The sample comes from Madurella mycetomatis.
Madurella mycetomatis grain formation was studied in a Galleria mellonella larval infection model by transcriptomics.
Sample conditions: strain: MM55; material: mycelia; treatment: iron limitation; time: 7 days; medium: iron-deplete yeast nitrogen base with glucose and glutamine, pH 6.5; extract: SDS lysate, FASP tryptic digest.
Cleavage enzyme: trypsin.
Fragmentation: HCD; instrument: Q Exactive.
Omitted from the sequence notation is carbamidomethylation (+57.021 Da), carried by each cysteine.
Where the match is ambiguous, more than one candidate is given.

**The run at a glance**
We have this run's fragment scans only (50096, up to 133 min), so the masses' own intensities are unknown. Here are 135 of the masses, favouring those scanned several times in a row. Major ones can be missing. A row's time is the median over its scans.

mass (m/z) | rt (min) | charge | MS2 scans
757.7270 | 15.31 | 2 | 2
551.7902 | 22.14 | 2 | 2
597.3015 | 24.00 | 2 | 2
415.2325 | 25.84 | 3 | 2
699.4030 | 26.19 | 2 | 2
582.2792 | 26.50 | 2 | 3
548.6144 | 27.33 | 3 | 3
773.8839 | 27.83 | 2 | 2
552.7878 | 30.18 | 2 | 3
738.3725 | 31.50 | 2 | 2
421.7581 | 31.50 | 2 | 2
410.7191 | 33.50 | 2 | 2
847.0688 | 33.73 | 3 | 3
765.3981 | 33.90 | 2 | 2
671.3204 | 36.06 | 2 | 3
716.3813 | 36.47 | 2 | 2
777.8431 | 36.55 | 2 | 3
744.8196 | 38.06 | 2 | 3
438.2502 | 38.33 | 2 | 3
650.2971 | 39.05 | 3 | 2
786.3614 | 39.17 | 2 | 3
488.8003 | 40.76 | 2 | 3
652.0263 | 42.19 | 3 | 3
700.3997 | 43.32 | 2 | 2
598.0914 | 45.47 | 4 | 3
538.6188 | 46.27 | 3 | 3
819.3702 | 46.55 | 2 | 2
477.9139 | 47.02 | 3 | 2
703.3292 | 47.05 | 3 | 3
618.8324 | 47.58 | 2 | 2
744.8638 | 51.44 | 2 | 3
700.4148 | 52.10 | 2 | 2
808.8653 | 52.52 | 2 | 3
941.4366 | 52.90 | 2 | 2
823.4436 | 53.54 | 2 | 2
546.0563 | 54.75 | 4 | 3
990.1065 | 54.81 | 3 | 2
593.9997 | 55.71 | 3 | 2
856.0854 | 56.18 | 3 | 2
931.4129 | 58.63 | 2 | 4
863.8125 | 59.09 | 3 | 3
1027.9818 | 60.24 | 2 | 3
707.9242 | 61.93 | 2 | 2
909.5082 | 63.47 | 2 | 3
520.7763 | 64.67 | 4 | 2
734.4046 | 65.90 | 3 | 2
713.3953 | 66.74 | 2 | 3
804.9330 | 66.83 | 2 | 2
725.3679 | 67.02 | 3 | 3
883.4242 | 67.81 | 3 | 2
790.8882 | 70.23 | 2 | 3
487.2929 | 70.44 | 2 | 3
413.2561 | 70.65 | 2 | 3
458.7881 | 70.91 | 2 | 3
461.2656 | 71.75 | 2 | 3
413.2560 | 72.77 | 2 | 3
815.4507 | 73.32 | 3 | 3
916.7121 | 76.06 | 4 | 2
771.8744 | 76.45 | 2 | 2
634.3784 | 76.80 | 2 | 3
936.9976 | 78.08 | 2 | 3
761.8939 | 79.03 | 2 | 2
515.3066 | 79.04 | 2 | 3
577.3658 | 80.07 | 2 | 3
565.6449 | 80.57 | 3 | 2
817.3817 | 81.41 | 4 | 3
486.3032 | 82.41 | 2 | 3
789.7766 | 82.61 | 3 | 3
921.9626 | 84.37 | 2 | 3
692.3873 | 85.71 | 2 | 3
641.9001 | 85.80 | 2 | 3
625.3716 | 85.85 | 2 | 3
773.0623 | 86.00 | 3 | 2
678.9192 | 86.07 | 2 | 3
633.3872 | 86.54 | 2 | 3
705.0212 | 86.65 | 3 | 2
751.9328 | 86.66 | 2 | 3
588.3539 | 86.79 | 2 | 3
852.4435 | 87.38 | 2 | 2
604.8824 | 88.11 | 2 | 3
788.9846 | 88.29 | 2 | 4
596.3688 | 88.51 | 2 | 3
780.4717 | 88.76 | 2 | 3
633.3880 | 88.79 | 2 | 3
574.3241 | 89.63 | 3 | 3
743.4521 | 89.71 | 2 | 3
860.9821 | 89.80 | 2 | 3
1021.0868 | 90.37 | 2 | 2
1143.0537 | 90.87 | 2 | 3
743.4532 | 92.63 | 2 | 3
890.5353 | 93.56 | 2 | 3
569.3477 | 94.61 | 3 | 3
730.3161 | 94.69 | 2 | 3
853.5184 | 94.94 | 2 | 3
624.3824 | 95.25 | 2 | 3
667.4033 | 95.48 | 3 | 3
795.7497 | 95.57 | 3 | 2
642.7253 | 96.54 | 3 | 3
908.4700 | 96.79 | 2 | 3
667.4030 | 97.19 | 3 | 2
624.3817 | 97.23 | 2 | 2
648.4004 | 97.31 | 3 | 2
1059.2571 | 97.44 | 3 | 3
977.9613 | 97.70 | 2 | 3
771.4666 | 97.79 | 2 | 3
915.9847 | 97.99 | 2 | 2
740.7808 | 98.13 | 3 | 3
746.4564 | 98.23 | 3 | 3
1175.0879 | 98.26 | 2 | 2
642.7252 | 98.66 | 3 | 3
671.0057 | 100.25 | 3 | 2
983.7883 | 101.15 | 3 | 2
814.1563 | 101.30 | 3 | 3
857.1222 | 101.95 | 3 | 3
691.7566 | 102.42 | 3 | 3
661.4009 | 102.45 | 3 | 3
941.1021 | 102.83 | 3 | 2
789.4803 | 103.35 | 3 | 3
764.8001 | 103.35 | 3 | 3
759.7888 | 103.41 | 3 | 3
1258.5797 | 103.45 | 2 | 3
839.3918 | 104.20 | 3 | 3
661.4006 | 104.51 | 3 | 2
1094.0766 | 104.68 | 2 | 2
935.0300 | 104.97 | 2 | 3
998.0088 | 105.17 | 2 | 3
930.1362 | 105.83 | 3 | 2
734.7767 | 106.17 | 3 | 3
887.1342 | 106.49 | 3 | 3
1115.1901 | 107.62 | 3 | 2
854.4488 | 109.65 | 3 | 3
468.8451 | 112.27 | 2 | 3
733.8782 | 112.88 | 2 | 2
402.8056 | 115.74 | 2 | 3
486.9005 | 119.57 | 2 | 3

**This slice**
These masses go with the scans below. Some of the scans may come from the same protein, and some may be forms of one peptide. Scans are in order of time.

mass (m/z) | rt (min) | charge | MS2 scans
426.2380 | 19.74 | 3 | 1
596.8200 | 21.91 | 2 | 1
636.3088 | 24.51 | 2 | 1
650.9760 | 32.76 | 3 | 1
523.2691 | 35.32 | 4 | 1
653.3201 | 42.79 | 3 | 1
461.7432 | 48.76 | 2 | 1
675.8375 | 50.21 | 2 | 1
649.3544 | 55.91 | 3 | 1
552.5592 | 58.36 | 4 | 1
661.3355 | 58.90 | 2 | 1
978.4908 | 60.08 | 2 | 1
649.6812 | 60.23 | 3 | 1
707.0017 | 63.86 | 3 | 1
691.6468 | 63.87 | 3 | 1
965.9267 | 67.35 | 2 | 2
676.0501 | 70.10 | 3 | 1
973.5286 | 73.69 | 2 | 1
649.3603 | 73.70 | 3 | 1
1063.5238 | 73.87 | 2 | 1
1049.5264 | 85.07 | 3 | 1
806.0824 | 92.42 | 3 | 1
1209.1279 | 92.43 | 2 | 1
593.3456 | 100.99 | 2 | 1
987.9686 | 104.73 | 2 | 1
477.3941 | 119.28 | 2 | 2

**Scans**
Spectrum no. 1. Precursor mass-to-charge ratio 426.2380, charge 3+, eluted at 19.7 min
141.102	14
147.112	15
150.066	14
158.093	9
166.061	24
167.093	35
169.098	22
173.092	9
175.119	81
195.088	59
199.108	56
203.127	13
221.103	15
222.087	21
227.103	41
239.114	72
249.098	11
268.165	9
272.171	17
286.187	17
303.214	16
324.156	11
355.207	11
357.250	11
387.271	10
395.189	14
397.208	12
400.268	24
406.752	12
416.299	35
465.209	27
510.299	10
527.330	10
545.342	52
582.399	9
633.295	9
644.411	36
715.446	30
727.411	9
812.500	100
Shortlist:
* THPEPAVELKR 0.99
Protein: COP9 signalosome complex subunit 4 (MMYC01_206297, A0A175VXP5)
Marked peaks:
141.102	internal PA-CO
158.093	y1-NH3
169.098	internal PA
175.119	y1
199.108	internal PE-CO
221.103	b2-H2O
227.103	internal PE
239.114	b2
268.165	internal PAV
286.187	y2-NH3
303.214	y2
324.156	internal PEP
395.189	internal PEPA
397.208	internal EPAV
406.752	y7++
416.299	y3
465.209	b4
527.330	y4-H2O
545.342	y4
633.295	b6
644.411	y5
715.446	y6
812.500	y7

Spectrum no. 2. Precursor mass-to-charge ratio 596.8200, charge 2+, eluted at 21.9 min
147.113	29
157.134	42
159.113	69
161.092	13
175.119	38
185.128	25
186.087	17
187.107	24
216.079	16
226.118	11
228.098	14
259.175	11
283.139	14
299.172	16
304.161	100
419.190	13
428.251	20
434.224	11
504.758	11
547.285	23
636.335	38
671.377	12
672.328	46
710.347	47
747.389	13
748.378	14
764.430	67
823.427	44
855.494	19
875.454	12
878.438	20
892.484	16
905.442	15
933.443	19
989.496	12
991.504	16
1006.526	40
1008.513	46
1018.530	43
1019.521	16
Shortlist:
* ALGQLYKDER 0.99
Protein: COP9 signalosome complex subunit 4 (MMYC01_206297, A0A175VXP5)
Marked peaks:
157.134	a2
175.119	y1
185.128	b2
186.087	internal GQ
299.172	internal LGQ
304.161	y2
419.190	y3
504.758	y8++
547.285	y4
710.347	y5
823.427	y6
1008.513	y8
1018.530	b9

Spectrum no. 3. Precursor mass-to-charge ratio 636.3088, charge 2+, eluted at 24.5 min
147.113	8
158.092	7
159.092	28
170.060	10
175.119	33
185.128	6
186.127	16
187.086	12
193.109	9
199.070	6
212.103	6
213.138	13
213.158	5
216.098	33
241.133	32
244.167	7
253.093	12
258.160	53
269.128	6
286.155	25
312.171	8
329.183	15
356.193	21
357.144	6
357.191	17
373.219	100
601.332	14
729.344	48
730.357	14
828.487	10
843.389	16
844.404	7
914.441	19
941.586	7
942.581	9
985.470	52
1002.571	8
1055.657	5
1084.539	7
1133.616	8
Shortlist:
* WVAANPSGDPTR selected as M+1 0.90
Protein: Threonine dehydratase (MMYC01_208420, A0A175VSR9)
Marked peaks:
158.092	y1-NH3
159.092	imm. W
175.119	y1
212.103	internal NP
258.160	a2
286.155	b2
356.193	y3-NH3
357.191	b3
373.219	y3
729.344	y7
843.389	y8
914.441	y9
985.470	y10
1084.539	y11

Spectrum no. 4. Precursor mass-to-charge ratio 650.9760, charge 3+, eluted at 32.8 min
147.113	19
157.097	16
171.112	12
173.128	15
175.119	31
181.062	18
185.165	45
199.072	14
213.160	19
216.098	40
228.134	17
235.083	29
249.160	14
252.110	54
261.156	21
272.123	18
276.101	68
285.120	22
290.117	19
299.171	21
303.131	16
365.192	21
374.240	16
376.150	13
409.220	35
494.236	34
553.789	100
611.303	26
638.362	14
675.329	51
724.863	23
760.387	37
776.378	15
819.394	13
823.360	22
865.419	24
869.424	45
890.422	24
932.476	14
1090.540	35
Shortlist:
* NHLEVDDSTTAETYLNK selected as M+1 0.99
Protein: COP9 signalosome complex subunit 4 (MMYC01_206297, A0A175VXP5)
Marked peaks:
147.113	y1
235.083	b2-NH3
252.110	b2
261.156	y2
365.192	b3
374.240	y3
494.236	b4
823.360	b7

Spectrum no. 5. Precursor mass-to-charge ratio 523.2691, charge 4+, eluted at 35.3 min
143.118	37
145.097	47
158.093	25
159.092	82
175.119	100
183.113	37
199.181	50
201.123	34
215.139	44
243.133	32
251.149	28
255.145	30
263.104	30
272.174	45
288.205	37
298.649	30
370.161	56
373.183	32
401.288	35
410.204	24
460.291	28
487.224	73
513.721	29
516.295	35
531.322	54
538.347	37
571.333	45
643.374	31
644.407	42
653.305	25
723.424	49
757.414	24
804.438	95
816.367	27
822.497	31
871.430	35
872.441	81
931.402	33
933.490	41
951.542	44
Shortlist:
* RSENHDTWIEVGQHIIR 0.99
Protein: COP9 signalosome complex subunit 4 (MMYC01_206297, A0A175VXP5)
Marked peaks:
158.093	y1-NH3
159.092	imm. W
175.119	y1
288.205	y2
370.161	b6++
373.183	b3
401.288	y3
487.224	b4
513.721	b8++
538.347	y4
723.424	y6
822.497	y7
951.542	y8

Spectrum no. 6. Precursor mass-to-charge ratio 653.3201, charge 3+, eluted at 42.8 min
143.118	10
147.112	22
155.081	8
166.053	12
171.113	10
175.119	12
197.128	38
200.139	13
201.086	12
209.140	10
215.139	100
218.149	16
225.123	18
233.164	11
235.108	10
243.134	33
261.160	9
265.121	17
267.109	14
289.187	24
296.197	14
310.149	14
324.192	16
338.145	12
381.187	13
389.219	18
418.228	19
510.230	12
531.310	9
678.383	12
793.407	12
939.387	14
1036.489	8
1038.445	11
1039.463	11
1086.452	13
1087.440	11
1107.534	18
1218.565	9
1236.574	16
Shortlist:
* ELVATAHEANEDFLEAAK 0.99
Protein: COP9 signalosome complex subunit 4 (MMYC01_206297, A0A175VXP5)
Marked peaks:
143.118	internal VA-CO
147.112	y1
171.113	internal VA
200.139	y2-H2O
201.086	internal EA
215.139	a2
218.149	y2
225.123	b2-H2O
233.164	internal FL-CO
243.134	b2
261.160	internal FL
267.109	internal HE
289.187	y3
310.149	internal TAH
324.192	b3-H2O
338.145	internal AHE
381.187	internal ATAH
418.228	y4
510.230	y9-NH3++
531.310	y5
678.383	y6
793.407	y7
1036.489	b10
1107.534	y10
1218.565	y11-H2O
1236.574	y11

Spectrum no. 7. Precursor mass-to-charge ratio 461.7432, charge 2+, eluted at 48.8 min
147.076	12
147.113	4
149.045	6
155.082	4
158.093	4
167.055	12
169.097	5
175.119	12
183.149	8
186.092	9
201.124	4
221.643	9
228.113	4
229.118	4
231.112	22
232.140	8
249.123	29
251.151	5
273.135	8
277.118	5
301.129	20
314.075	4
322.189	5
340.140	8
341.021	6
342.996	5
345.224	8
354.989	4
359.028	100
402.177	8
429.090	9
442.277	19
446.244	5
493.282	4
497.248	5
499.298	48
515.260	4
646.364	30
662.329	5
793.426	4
Shortlist:
* EFFGPLGR 0.99
Protein: Palmitoyl-protein thioesterase 1 (MMYC01_203792, A0A175W7X2)
Marked peaks:
158.093	y1-NH3
175.119	y1
221.643	y4++
232.140	y2
249.123	a2
277.118	b2
345.224	y3
442.277	y4
499.298	y5
646.364	y6

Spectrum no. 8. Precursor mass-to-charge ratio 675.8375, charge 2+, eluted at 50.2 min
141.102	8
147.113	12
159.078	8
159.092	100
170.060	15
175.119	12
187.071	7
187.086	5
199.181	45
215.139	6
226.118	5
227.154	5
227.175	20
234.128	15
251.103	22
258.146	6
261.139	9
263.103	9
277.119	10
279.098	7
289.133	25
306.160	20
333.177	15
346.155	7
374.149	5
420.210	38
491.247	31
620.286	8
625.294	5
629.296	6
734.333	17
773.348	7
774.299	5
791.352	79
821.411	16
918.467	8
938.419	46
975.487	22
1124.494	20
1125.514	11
Shortlist:
* IIWFGGGEASGEK 0.99
Protein: COP9 signalosome complex subunit 4 (MMYC01_206297, A0A175VXP5)
Marked peaks:
147.113	y1
159.092	imm. W
187.071	internal GE
199.181	a2
227.175	b2
258.146	y2-H2O
333.177	y3
420.210	y4
491.247	y5
620.286	y6
734.333	y8
773.348	y9-H2O
791.352	y9
938.419	y10
1124.494	y11

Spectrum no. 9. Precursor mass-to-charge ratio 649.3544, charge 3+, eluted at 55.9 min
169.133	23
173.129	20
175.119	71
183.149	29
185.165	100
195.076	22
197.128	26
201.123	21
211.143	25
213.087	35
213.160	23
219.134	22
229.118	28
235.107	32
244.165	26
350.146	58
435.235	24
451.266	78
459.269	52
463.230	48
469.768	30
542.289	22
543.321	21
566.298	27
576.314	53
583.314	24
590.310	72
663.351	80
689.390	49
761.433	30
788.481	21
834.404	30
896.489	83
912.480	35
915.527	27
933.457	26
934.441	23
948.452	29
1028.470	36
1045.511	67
Shortlist:
* IVPDHLLLPNGNPDYLR 0.99
Protein: Threonine dehydratase (MMYC01_208420, A0A175VSR9)
Marked peaks:
175.119	y1
185.165	a2
213.160	b2
350.146	internal PDH
451.266	y3
463.230	internal PDHL
566.298	y4
576.314	internal PDHLL
663.351	y5
788.481	b7
834.404	y7
948.452	y8
1028.470	y9-NH3
1045.511	y9

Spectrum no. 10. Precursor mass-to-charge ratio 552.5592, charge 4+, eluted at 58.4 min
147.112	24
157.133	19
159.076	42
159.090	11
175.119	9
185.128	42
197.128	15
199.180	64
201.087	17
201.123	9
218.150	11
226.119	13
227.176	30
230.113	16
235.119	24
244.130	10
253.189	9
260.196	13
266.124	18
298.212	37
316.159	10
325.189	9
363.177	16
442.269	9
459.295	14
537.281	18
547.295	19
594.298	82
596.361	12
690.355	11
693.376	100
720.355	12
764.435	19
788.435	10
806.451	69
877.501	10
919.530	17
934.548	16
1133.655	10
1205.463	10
Shortlist:
* LLSAAEVDKFAQGLAPHQLAK 0.90
Protein: COP9 signalosome complex subunit 4 (MMYC01_206297, A0A175VXP5)
Marked peaks:
147.112	y1
199.180	a2
201.123	y2-NH3
218.150	y2
227.176	b2
230.113	internal SAA
363.177	internal PHQ
442.269	y4-NH3
459.295	y4
547.295	internal PHQLA
596.361	y5
764.435	y7
806.451	b16++
934.548	y9
1133.655	y11

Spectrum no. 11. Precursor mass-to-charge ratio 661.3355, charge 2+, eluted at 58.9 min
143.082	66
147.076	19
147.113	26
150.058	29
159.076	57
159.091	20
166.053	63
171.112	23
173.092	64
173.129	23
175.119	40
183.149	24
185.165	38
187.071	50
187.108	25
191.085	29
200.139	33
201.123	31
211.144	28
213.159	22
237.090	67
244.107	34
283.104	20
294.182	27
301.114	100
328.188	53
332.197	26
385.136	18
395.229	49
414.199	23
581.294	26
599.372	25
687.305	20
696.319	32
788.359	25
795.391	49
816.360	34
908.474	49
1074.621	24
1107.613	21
Shortlist:
* DANILVDADTFK 0.99
Protein: Altered inheritance of mitochondria protein 9, mitochondrial (MMYC01_206695, A0A175W2R7)
Marked peaks:
147.113	y1
159.076	a2
187.071	b2
283.104	b3-H2O
294.182	y2
301.114	b3
328.188	internal LVD
395.229	y3
414.199	b4
581.294	y5
696.319	y6
795.391	y7
908.474	y8

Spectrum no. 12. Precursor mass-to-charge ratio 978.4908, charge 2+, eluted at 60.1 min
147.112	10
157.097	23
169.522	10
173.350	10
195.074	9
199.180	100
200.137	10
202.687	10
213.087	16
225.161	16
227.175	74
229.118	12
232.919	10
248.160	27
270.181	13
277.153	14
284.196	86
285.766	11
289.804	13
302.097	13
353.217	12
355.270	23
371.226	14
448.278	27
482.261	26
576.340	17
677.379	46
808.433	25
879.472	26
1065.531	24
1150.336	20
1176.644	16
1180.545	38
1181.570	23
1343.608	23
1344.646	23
Shortlist:
* IIGVETYDADAMTQSLTK 0.90
Protein: Threonine dehydratase (MMYC01_208420, A0A175VSR9)
Marked peaks:
147.112	y1
157.097	internal GV
199.180	a2
227.175	b2
229.118	internal VE
248.160	y2
270.181	internal IGV
284.196	b3
302.097	internal DAD
448.278	y4
576.340	y5
677.379	y6
808.433	y7
879.472	y8
1065.531	y10
1180.545	y11
1343.608	y12

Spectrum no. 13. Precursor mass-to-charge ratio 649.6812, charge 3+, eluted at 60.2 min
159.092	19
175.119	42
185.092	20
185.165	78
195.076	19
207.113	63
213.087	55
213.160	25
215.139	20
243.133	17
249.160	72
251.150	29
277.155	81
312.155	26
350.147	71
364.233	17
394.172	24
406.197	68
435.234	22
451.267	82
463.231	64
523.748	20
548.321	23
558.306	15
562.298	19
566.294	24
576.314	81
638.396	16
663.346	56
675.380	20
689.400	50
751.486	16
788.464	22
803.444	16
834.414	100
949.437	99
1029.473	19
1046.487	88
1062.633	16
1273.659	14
Relative to scan 9, the neutral mass is about 0.98 Da heavier. Recurring here: that scan's b2, b7, y1, y3, y4, y5 and y7. Shifted by that mass: scan 9's y8 to 949.437, y9 to 1046.487.
Shortlist:
* IVPDHLLLPN[Deamidated]GNPDYLR 0.90
Protein: Threonine dehydratase (MMYC01_208420, A0A175VSR9)
Marked peaks:
175.119	y1
185.092	internal PD-CO
185.165	a2
213.087	internal PD
213.160	b2
249.160	internal YL-CO
251.150	internal HL
277.155	internal YL
312.155	internal VPD
350.147	internal PDH
364.233	internal HLL
451.267	y3
463.231	internal PDHL
523.748	y9++
562.298	b5
566.294	y4
576.314	internal PDHLL
663.346	y5
675.380	b6
689.400	internal PDHLLL
788.464	b7
834.414	y7
949.437	y8
1029.473	y9-NH3
1046.487	y9

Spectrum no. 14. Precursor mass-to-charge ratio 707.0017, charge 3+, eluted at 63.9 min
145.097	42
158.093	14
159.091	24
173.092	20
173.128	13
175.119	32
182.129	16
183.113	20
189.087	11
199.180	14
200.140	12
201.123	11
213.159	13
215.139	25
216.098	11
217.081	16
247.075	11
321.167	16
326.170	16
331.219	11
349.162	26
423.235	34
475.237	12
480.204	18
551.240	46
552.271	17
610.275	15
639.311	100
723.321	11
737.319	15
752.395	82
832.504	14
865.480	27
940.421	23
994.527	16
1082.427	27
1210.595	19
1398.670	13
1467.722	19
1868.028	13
Shortlist:
* TAPGGHMAWSEELLSETFR 0.99
Protein: Palmitoyl-protein thioesterase 1 (MMYC01_203792, A0A175W7X2)
Marked peaks:
145.097	a2
158.093	y1-NH3
159.091	imm. W
173.092	b2
173.128	internal LS-CO
175.119	y1
183.113	internal LS-H2O
189.087	internal SE-CO
201.123	internal LS
217.081	internal SE
349.162	internal PGGH
423.235	y3
480.204	internal PGGHM
551.240	internal PGGHMA
552.271	y4
639.311	y5
723.321	b8
752.395	y6
865.480	y7
994.527	y8
1210.595	y10
1467.722	y12

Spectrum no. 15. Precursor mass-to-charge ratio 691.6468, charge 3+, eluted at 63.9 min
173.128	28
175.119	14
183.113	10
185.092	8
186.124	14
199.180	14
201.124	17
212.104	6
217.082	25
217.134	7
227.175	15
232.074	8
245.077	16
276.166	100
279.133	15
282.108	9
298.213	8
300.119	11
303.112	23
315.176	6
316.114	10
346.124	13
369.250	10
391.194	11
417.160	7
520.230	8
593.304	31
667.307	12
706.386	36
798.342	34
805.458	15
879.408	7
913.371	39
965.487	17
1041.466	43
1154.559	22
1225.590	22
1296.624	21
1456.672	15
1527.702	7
Shortlist:
* VTTDEACAAIKDMFEDTR 0.99
Protein: Threonine dehydratase (MMYC01_208420, A0A175VSR9)
Marked peaks:
173.128	a2
175.119	y1
183.113	b2-H2O
201.124	b2
217.082	internal TD
232.074	internal AC
245.077	internal DE
276.166	y2
303.112	internal ACA
316.114	internal DEA
346.124	internal TDE
391.194	y3
417.160	internal TDEA
520.230	y4
667.307	y5
798.342	y6
913.371	y7
1041.466	y8
1154.559	y9
1225.590	y10
1296.624	y11
1456.672	y12
1527.702	y13

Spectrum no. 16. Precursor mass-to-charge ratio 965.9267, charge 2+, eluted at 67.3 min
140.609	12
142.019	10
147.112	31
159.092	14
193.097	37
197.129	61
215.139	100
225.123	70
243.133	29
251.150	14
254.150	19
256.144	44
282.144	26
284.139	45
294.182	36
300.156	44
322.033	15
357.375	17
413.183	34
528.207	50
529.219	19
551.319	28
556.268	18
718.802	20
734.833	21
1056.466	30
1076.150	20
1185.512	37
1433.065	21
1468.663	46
Shortlist:
* EIGYPWEDCTESAVFK 0.99
Protein: Threonine dehydratase (MMYC01_208420, A0A175VSR9)
Marked peaks:
147.112	y1
159.092	imm. W
215.139	a2
225.123	b2-H2O
243.133	b2
256.144	internal PW-CO
282.144	b3-H2O
284.139	internal PW
294.182	y2
300.156	b3
413.183	internal PWE
528.207	internal PWED
551.319	y5
734.833	y12++
1056.466	y9
1185.512	y10

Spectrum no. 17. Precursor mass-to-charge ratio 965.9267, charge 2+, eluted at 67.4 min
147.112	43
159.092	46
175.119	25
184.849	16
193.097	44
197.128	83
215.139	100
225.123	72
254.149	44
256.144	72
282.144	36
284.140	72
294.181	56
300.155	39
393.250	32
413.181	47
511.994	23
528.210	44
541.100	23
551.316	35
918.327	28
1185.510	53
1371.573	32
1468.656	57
The same precursor as scan 16 and at about the same time. Shared peaks include scan 16's b3, y1, y2, y5 and y10.
Shortlist:
* EIGYPWEDCTESAVFK 0.99
Protein: Threonine dehydratase (MMYC01_208420, A0A175VSR9)
Marked peaks:
147.112	y1
159.092	imm. W
215.139	a2
225.123	b2-H2O
256.144	internal PW-CO
282.144	b3-H2O
284.140	internal PW
294.181	y2
300.155	b3
393.250	y3
413.181	internal PWE
528.210	internal PWED
551.316	y5
1185.510	y10
1371.573	y11
1468.656	y12

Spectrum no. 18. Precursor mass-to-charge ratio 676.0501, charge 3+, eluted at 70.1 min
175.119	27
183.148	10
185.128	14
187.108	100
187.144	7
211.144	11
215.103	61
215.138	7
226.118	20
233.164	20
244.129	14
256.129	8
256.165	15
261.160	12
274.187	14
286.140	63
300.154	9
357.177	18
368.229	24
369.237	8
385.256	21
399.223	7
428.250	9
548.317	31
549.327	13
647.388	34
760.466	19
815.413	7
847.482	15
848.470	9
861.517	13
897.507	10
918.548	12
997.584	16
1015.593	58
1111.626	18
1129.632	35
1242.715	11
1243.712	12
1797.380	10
Shortlist:
* DVAALADKINPGTLVYPIR 0.99
Protein: Palmitoyl-protein thioesterase 1 (MMYC01_203792, A0A175W7X2)
Marked peaks:
175.119	y1
183.148	internal PI-CO
185.128	internal AL
187.108	a2
187.144	internal TL-CO
211.144	internal PI
215.103	b2
215.138	internal TL
244.129	internal DK
256.129	internal PGT
256.165	internal AAL
286.140	b3
300.154	internal LAD
357.177	b4
368.229	y3-NH3
385.256	y3
428.250	internal LADK
548.317	y4
647.388	y5
760.466	y6
861.517	y7
897.507	b9
918.548	y8
997.584	y9-H2O
1015.593	y9
1111.626	y10-H2O
1129.632	y10
1242.715	y11
1243.712	y11 M+1

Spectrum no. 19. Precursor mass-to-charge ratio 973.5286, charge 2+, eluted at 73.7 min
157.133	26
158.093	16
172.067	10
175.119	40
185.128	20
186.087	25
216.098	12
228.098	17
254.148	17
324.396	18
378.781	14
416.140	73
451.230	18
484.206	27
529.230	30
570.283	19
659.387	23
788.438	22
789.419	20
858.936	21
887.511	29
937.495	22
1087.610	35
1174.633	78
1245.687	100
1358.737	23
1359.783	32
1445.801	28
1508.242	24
Shortlist:
* AIASGTSLASSLVEQAATLR 0.99
Protein: COP9 signalosome complex subunit 4 (MMYC01_206297, A0A175VXP5)
Marked peaks:
157.133	a2
158.093	y1-NH3
175.119	y1
185.128	b2
216.098	internal ASG
570.283	b7-H2O
659.387	y6
788.438	y7
887.511	y8
1087.610	y10
1174.633	y11
1245.687	y12
1358.737	y13
1445.801	y14

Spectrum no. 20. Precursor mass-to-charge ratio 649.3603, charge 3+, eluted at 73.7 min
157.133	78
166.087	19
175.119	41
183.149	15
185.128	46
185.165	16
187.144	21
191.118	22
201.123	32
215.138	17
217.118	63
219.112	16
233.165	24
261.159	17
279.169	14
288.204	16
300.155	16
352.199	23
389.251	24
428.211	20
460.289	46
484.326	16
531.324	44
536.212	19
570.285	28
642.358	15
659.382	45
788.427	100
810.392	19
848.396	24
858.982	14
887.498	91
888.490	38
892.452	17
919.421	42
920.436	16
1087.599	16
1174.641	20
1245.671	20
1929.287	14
The same neutral mass as scan 19, in a different charge state and at about the same time. Shared peaks include scan 19's b2, y1, y6, y7, y8, y10, y11 and y12.
Shortlist:
* AIASGTSLASSLVEQAATLR 0.90
Protein: COP9 signalosome complex subunit 4 (MMYC01_206297, A0A175VXP5)
Marked peaks:
157.133	a2
175.119	y1
185.128	b2
187.144	internal TL-CO
201.123	internal SL
215.138	internal TL
288.204	y2
389.251	y3
428.211	internal VEQA
460.289	y4
531.324	y5
570.285	b7-H2O
642.358	y6-NH3
659.382	y6
788.427	y7
887.498	y8
1087.599	y10
1174.641	y11
1245.671	y12

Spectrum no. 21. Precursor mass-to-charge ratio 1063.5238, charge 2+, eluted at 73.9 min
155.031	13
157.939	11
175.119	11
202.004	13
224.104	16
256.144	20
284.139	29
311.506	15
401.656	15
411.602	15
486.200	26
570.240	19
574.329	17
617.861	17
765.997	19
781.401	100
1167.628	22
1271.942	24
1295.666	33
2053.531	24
Shortlist:
* GSPWSDTVQSSLVPAQYFR selected as M+1 0.60
* another sequence or form 0.40
Protein: Palmitoyl-protein thioesterase 1 (MMYC01_203792, A0A175W7X2), if the peptide is right
Marked peaks:
175.119	y1
224.104	b3-H2O
486.200	internal PWSD
781.401	y6
1167.628	y10
1295.666	y11

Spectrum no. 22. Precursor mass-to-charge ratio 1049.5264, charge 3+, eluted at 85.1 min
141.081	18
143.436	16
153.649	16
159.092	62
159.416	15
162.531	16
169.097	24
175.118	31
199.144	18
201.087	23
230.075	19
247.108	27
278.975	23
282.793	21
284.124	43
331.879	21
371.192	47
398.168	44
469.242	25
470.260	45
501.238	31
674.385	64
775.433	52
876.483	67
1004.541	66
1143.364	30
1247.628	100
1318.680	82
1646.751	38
Shortlist:
* VVAEAVDYEGIWPADGGVAGWQTTSAELVR 0.90
Protein: Bifunctional pinoresinol-lariciresinol reductase 2 (MMYC01_201605, A0A175WBQ4)
Marked peaks:
159.092	imm. W
169.097	internal PA
175.118	y1
199.144	b2
201.087	internal AE
284.124	internal PAD
371.192	internal VAEA
398.168	internal PADGG
470.260	b5
674.385	y6
775.433	y7
876.483	y8
1004.541	y9
1247.628	y11
1318.680	y12

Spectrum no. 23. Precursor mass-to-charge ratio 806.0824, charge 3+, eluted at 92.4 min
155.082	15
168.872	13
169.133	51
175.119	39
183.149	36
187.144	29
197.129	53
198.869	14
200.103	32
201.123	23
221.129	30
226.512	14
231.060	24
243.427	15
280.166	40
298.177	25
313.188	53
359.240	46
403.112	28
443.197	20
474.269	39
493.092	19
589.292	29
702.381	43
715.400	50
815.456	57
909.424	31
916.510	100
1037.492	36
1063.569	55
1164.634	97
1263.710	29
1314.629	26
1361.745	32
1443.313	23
Shortlist:
* QAILVDDGDQPVTFTLIDDLAR selected as M+1 0.95
Protein: Bifunctional pinoresinol-lariciresinol reductase 2 (MMYC01_201605, A0A175WBQ4)
Marked peaks:
169.133	internal PV-CO
175.119	y1
197.129	internal PV
200.103	b2
201.123	internal VT
231.060	internal DD
280.166	internal PVT-H2O
298.177	internal PVT
313.188	b3
359.240	y3
403.112	internal DDGD
474.269	y4
589.292	y5
702.381	y6
815.456	y7
909.424	b9-H2O
916.510	y8
1037.492	b10-H2O
1063.569	y9
1164.634	y10
1263.710	y11

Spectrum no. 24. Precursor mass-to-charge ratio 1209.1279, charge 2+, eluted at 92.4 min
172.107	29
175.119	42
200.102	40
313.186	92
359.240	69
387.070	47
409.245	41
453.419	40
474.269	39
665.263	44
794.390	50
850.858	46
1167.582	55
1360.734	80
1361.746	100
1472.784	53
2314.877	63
Shortlist:
* QAILVDDGDQPVTFTLIDDLAR selected as M+2 0.90
Protein: Bifunctional pinoresinol-lariciresinol reductase 2 (MMYC01_201605, A0A175WBQ4)
Marked peaks:
172.107	a2
175.119	y1
200.102	b2
313.186	b3
359.240	y3
409.245	b4-NH3
474.269	y4
1360.734	y12
1361.746	y12 M+1

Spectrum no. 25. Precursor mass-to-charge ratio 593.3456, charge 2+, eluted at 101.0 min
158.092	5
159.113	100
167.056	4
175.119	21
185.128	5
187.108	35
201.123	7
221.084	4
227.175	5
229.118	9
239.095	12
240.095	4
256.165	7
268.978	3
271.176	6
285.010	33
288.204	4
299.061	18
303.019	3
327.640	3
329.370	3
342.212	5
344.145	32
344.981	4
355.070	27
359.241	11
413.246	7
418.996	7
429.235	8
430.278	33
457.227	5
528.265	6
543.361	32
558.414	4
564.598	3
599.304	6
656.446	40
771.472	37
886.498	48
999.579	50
Shortlist:
* SVLDDLIAALR 0.99
Protein: COP9 signalosome complex subunit 4 (MMYC01_206297, A0A175VXP5)
Marked peaks:
158.092	y1-NH3
159.113	a2
175.119	y1
185.128	internal IA
187.108	b2
201.123	internal LD-CO
227.175	internal LI
229.118	internal LD
256.165	internal IAA
271.176	y2-NH3
288.204	y2
342.212	y3-NH3
344.145	internal LDD
359.241	y3
413.246	y4-NH3
430.278	y4
457.227	internal LDDL
543.361	y5
656.446	y6
771.472	y7
886.498	y8
999.579	y9

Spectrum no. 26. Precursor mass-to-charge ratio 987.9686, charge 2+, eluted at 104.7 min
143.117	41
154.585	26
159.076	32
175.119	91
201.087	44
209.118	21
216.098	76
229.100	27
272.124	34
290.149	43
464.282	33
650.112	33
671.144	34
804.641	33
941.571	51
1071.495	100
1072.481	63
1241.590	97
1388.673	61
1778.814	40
Shortlist:
* SAGLEEFGILENMFFDR 0.90
Protein: COP9 signalosome complex subunit 4 (MMYC01_206297, A0A175VXP5)
Marked peaks:
159.076	b2
175.119	y1
216.098	b3
290.149	y2
1071.495	y8
1241.590	y10
1388.673	y11

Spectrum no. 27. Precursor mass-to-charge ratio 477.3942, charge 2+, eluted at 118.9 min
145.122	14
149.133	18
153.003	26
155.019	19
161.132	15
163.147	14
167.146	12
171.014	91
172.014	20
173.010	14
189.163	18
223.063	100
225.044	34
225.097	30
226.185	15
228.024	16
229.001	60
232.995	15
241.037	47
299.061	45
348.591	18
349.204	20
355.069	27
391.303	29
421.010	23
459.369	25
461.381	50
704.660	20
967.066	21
Shortlist: no reliable match

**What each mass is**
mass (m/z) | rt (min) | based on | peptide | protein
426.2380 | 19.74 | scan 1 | THPEPAVELKR | COP9 signalosome complex subunit 4 (A0A175VXP5)
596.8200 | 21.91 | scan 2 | ALGQLYKDER | COP9 signalosome complex subunit 4 (A0A175VXP5)
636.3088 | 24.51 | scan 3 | WVAANPSGDPTR selected as M+1 | Threonine dehydratase (A0A175VSR9)
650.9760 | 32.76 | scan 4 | NHLEVDDSTTAETYLNK selected as M+1 | COP9 signalosome complex subunit 4 (A0A175VXP5)
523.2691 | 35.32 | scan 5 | RSENHDTWIEVGQHIIR | COP9 signalosome complex subunit 4 (A0A175VXP5)
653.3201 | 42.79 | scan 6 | ELVATAHEANEDFLEAAK | COP9 signalosome complex subunit 4 (A0A175VXP5)
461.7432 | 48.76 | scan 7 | EFFGPLGR | Palmitoyl-protein thioesterase 1 (A0A175W7X2)
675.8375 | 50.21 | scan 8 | IIWFGGGEASGEK | COP9 signalosome complex subunit 4 (A0A175VXP5)
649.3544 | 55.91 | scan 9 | IVPDHLLLPNGNPDYLR | Threonine dehydratase (A0A175VSR9)
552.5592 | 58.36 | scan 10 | LLSAAEVDKFAQGLAPHQLAK | COP9 signalosome complex subunit 4 (A0A175VXP5)
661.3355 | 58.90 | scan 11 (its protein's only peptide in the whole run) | DANILVDADTFK | Altered inheritance of mitochondria protein 9, mitochondrial (A0A175W2R7) (rests on one peptide)
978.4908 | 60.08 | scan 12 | IIGVETYDADAMTQSLTK | Threonine dehydratase (A0A175VSR9)
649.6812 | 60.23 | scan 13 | IVPDHLLLPN[Deamidated]GNPDYLR | Threonine dehydratase (A0A175VSR9)
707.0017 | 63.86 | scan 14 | TAPGGHMAWSEELLSETFR | Palmitoyl-protein thioesterase 1 (A0A175W7X2)
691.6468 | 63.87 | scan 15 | VTTDEACAAIKDMFEDTR | Threonine dehydratase (A0A175VSR9)
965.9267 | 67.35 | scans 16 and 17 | EIGYPWEDCTESAVFK | Threonine dehydratase (A0A175VSR9)
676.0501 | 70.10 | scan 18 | DVAALADKINPGTLVYPIR | Palmitoyl-protein thioesterase 1 (A0A175W7X2)
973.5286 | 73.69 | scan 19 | AIASGTSLASSLVEQAATLR | COP9 signalosome complex subunit 4 (A0A175VXP5)
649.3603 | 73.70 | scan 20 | AIASGTSLASSLVEQAATLR | COP9 signalosome complex subunit 4 (A0A175VXP5)
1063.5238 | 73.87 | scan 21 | GSPWSDTVQSSLVPAQYFR selected as M+1 (uncertain) | Palmitoyl-protein thioesterase 1 (A0A175W7X2), if the peptide is right
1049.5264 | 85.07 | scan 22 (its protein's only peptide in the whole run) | VVAEAVDYEGIWPADGGVAGWQTTSAELVR | Bifunctional pinoresinol-lariciresinol reductase 2 (A0A175WBQ4) (rests on one peptide)
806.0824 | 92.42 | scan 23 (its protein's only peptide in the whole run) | QAILVDDGDQPVTFTLIDDLAR selected as M+1 | Bifunctional pinoresinol-lariciresinol reductase 2 (A0A175WBQ4) (rests on one peptide)
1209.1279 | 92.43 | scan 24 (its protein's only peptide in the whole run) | QAILVDDGDQPVTFTLIDDLAR selected as M+2 | Bifunctional pinoresinol-lariciresinol reductase 2 (A0A175WBQ4) (rests on one peptide)
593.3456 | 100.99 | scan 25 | SVLDDLIAALR | COP9 signalosome complex subunit 4 (A0A175VXP5)
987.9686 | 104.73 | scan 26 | SAGLEEFGILENMFFDR | COP9 signalosome complex subunit 4 (A0A175VXP5)
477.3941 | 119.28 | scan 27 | unassigned | -

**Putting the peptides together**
- Scans 1, 2, 4, 5, 6, 8, 10, 19, 20, 25 and 26: 10 peptides of COP9 signalosome complex subunit 4 (MMYC01_206297, A0A175VXP5). These scans cover residues 19-29, 66-131, 160-176, 251-298 and 364-376 of its 424 residues.
- Scans 3, 9, 12, 13, 15, 16 and 17: 5 peptides of Threonine dehydratase (MMYC01_208420, A0A175VSR9). These scans cover residues 83-99, 294-311, 350-367, 384-395 and 586-601 of its 606 residues.
- Scans 7, 14 and 18: 3 peptides of Palmitoyl-protein thioesterase 1 (MMYC01_203792, A0A175W7X2). These scans cover residues 59-77 and 289-315 of its 331 residues. Scan 21 may belong here too.
- Scans 22, 23 and 24: 2 peptides of Bifunctional pinoresinol-lariciresinol reductase 2 (MMYC01_201605, A0A175WBQ4). These scans cover residues 172-223 of its 316 residues.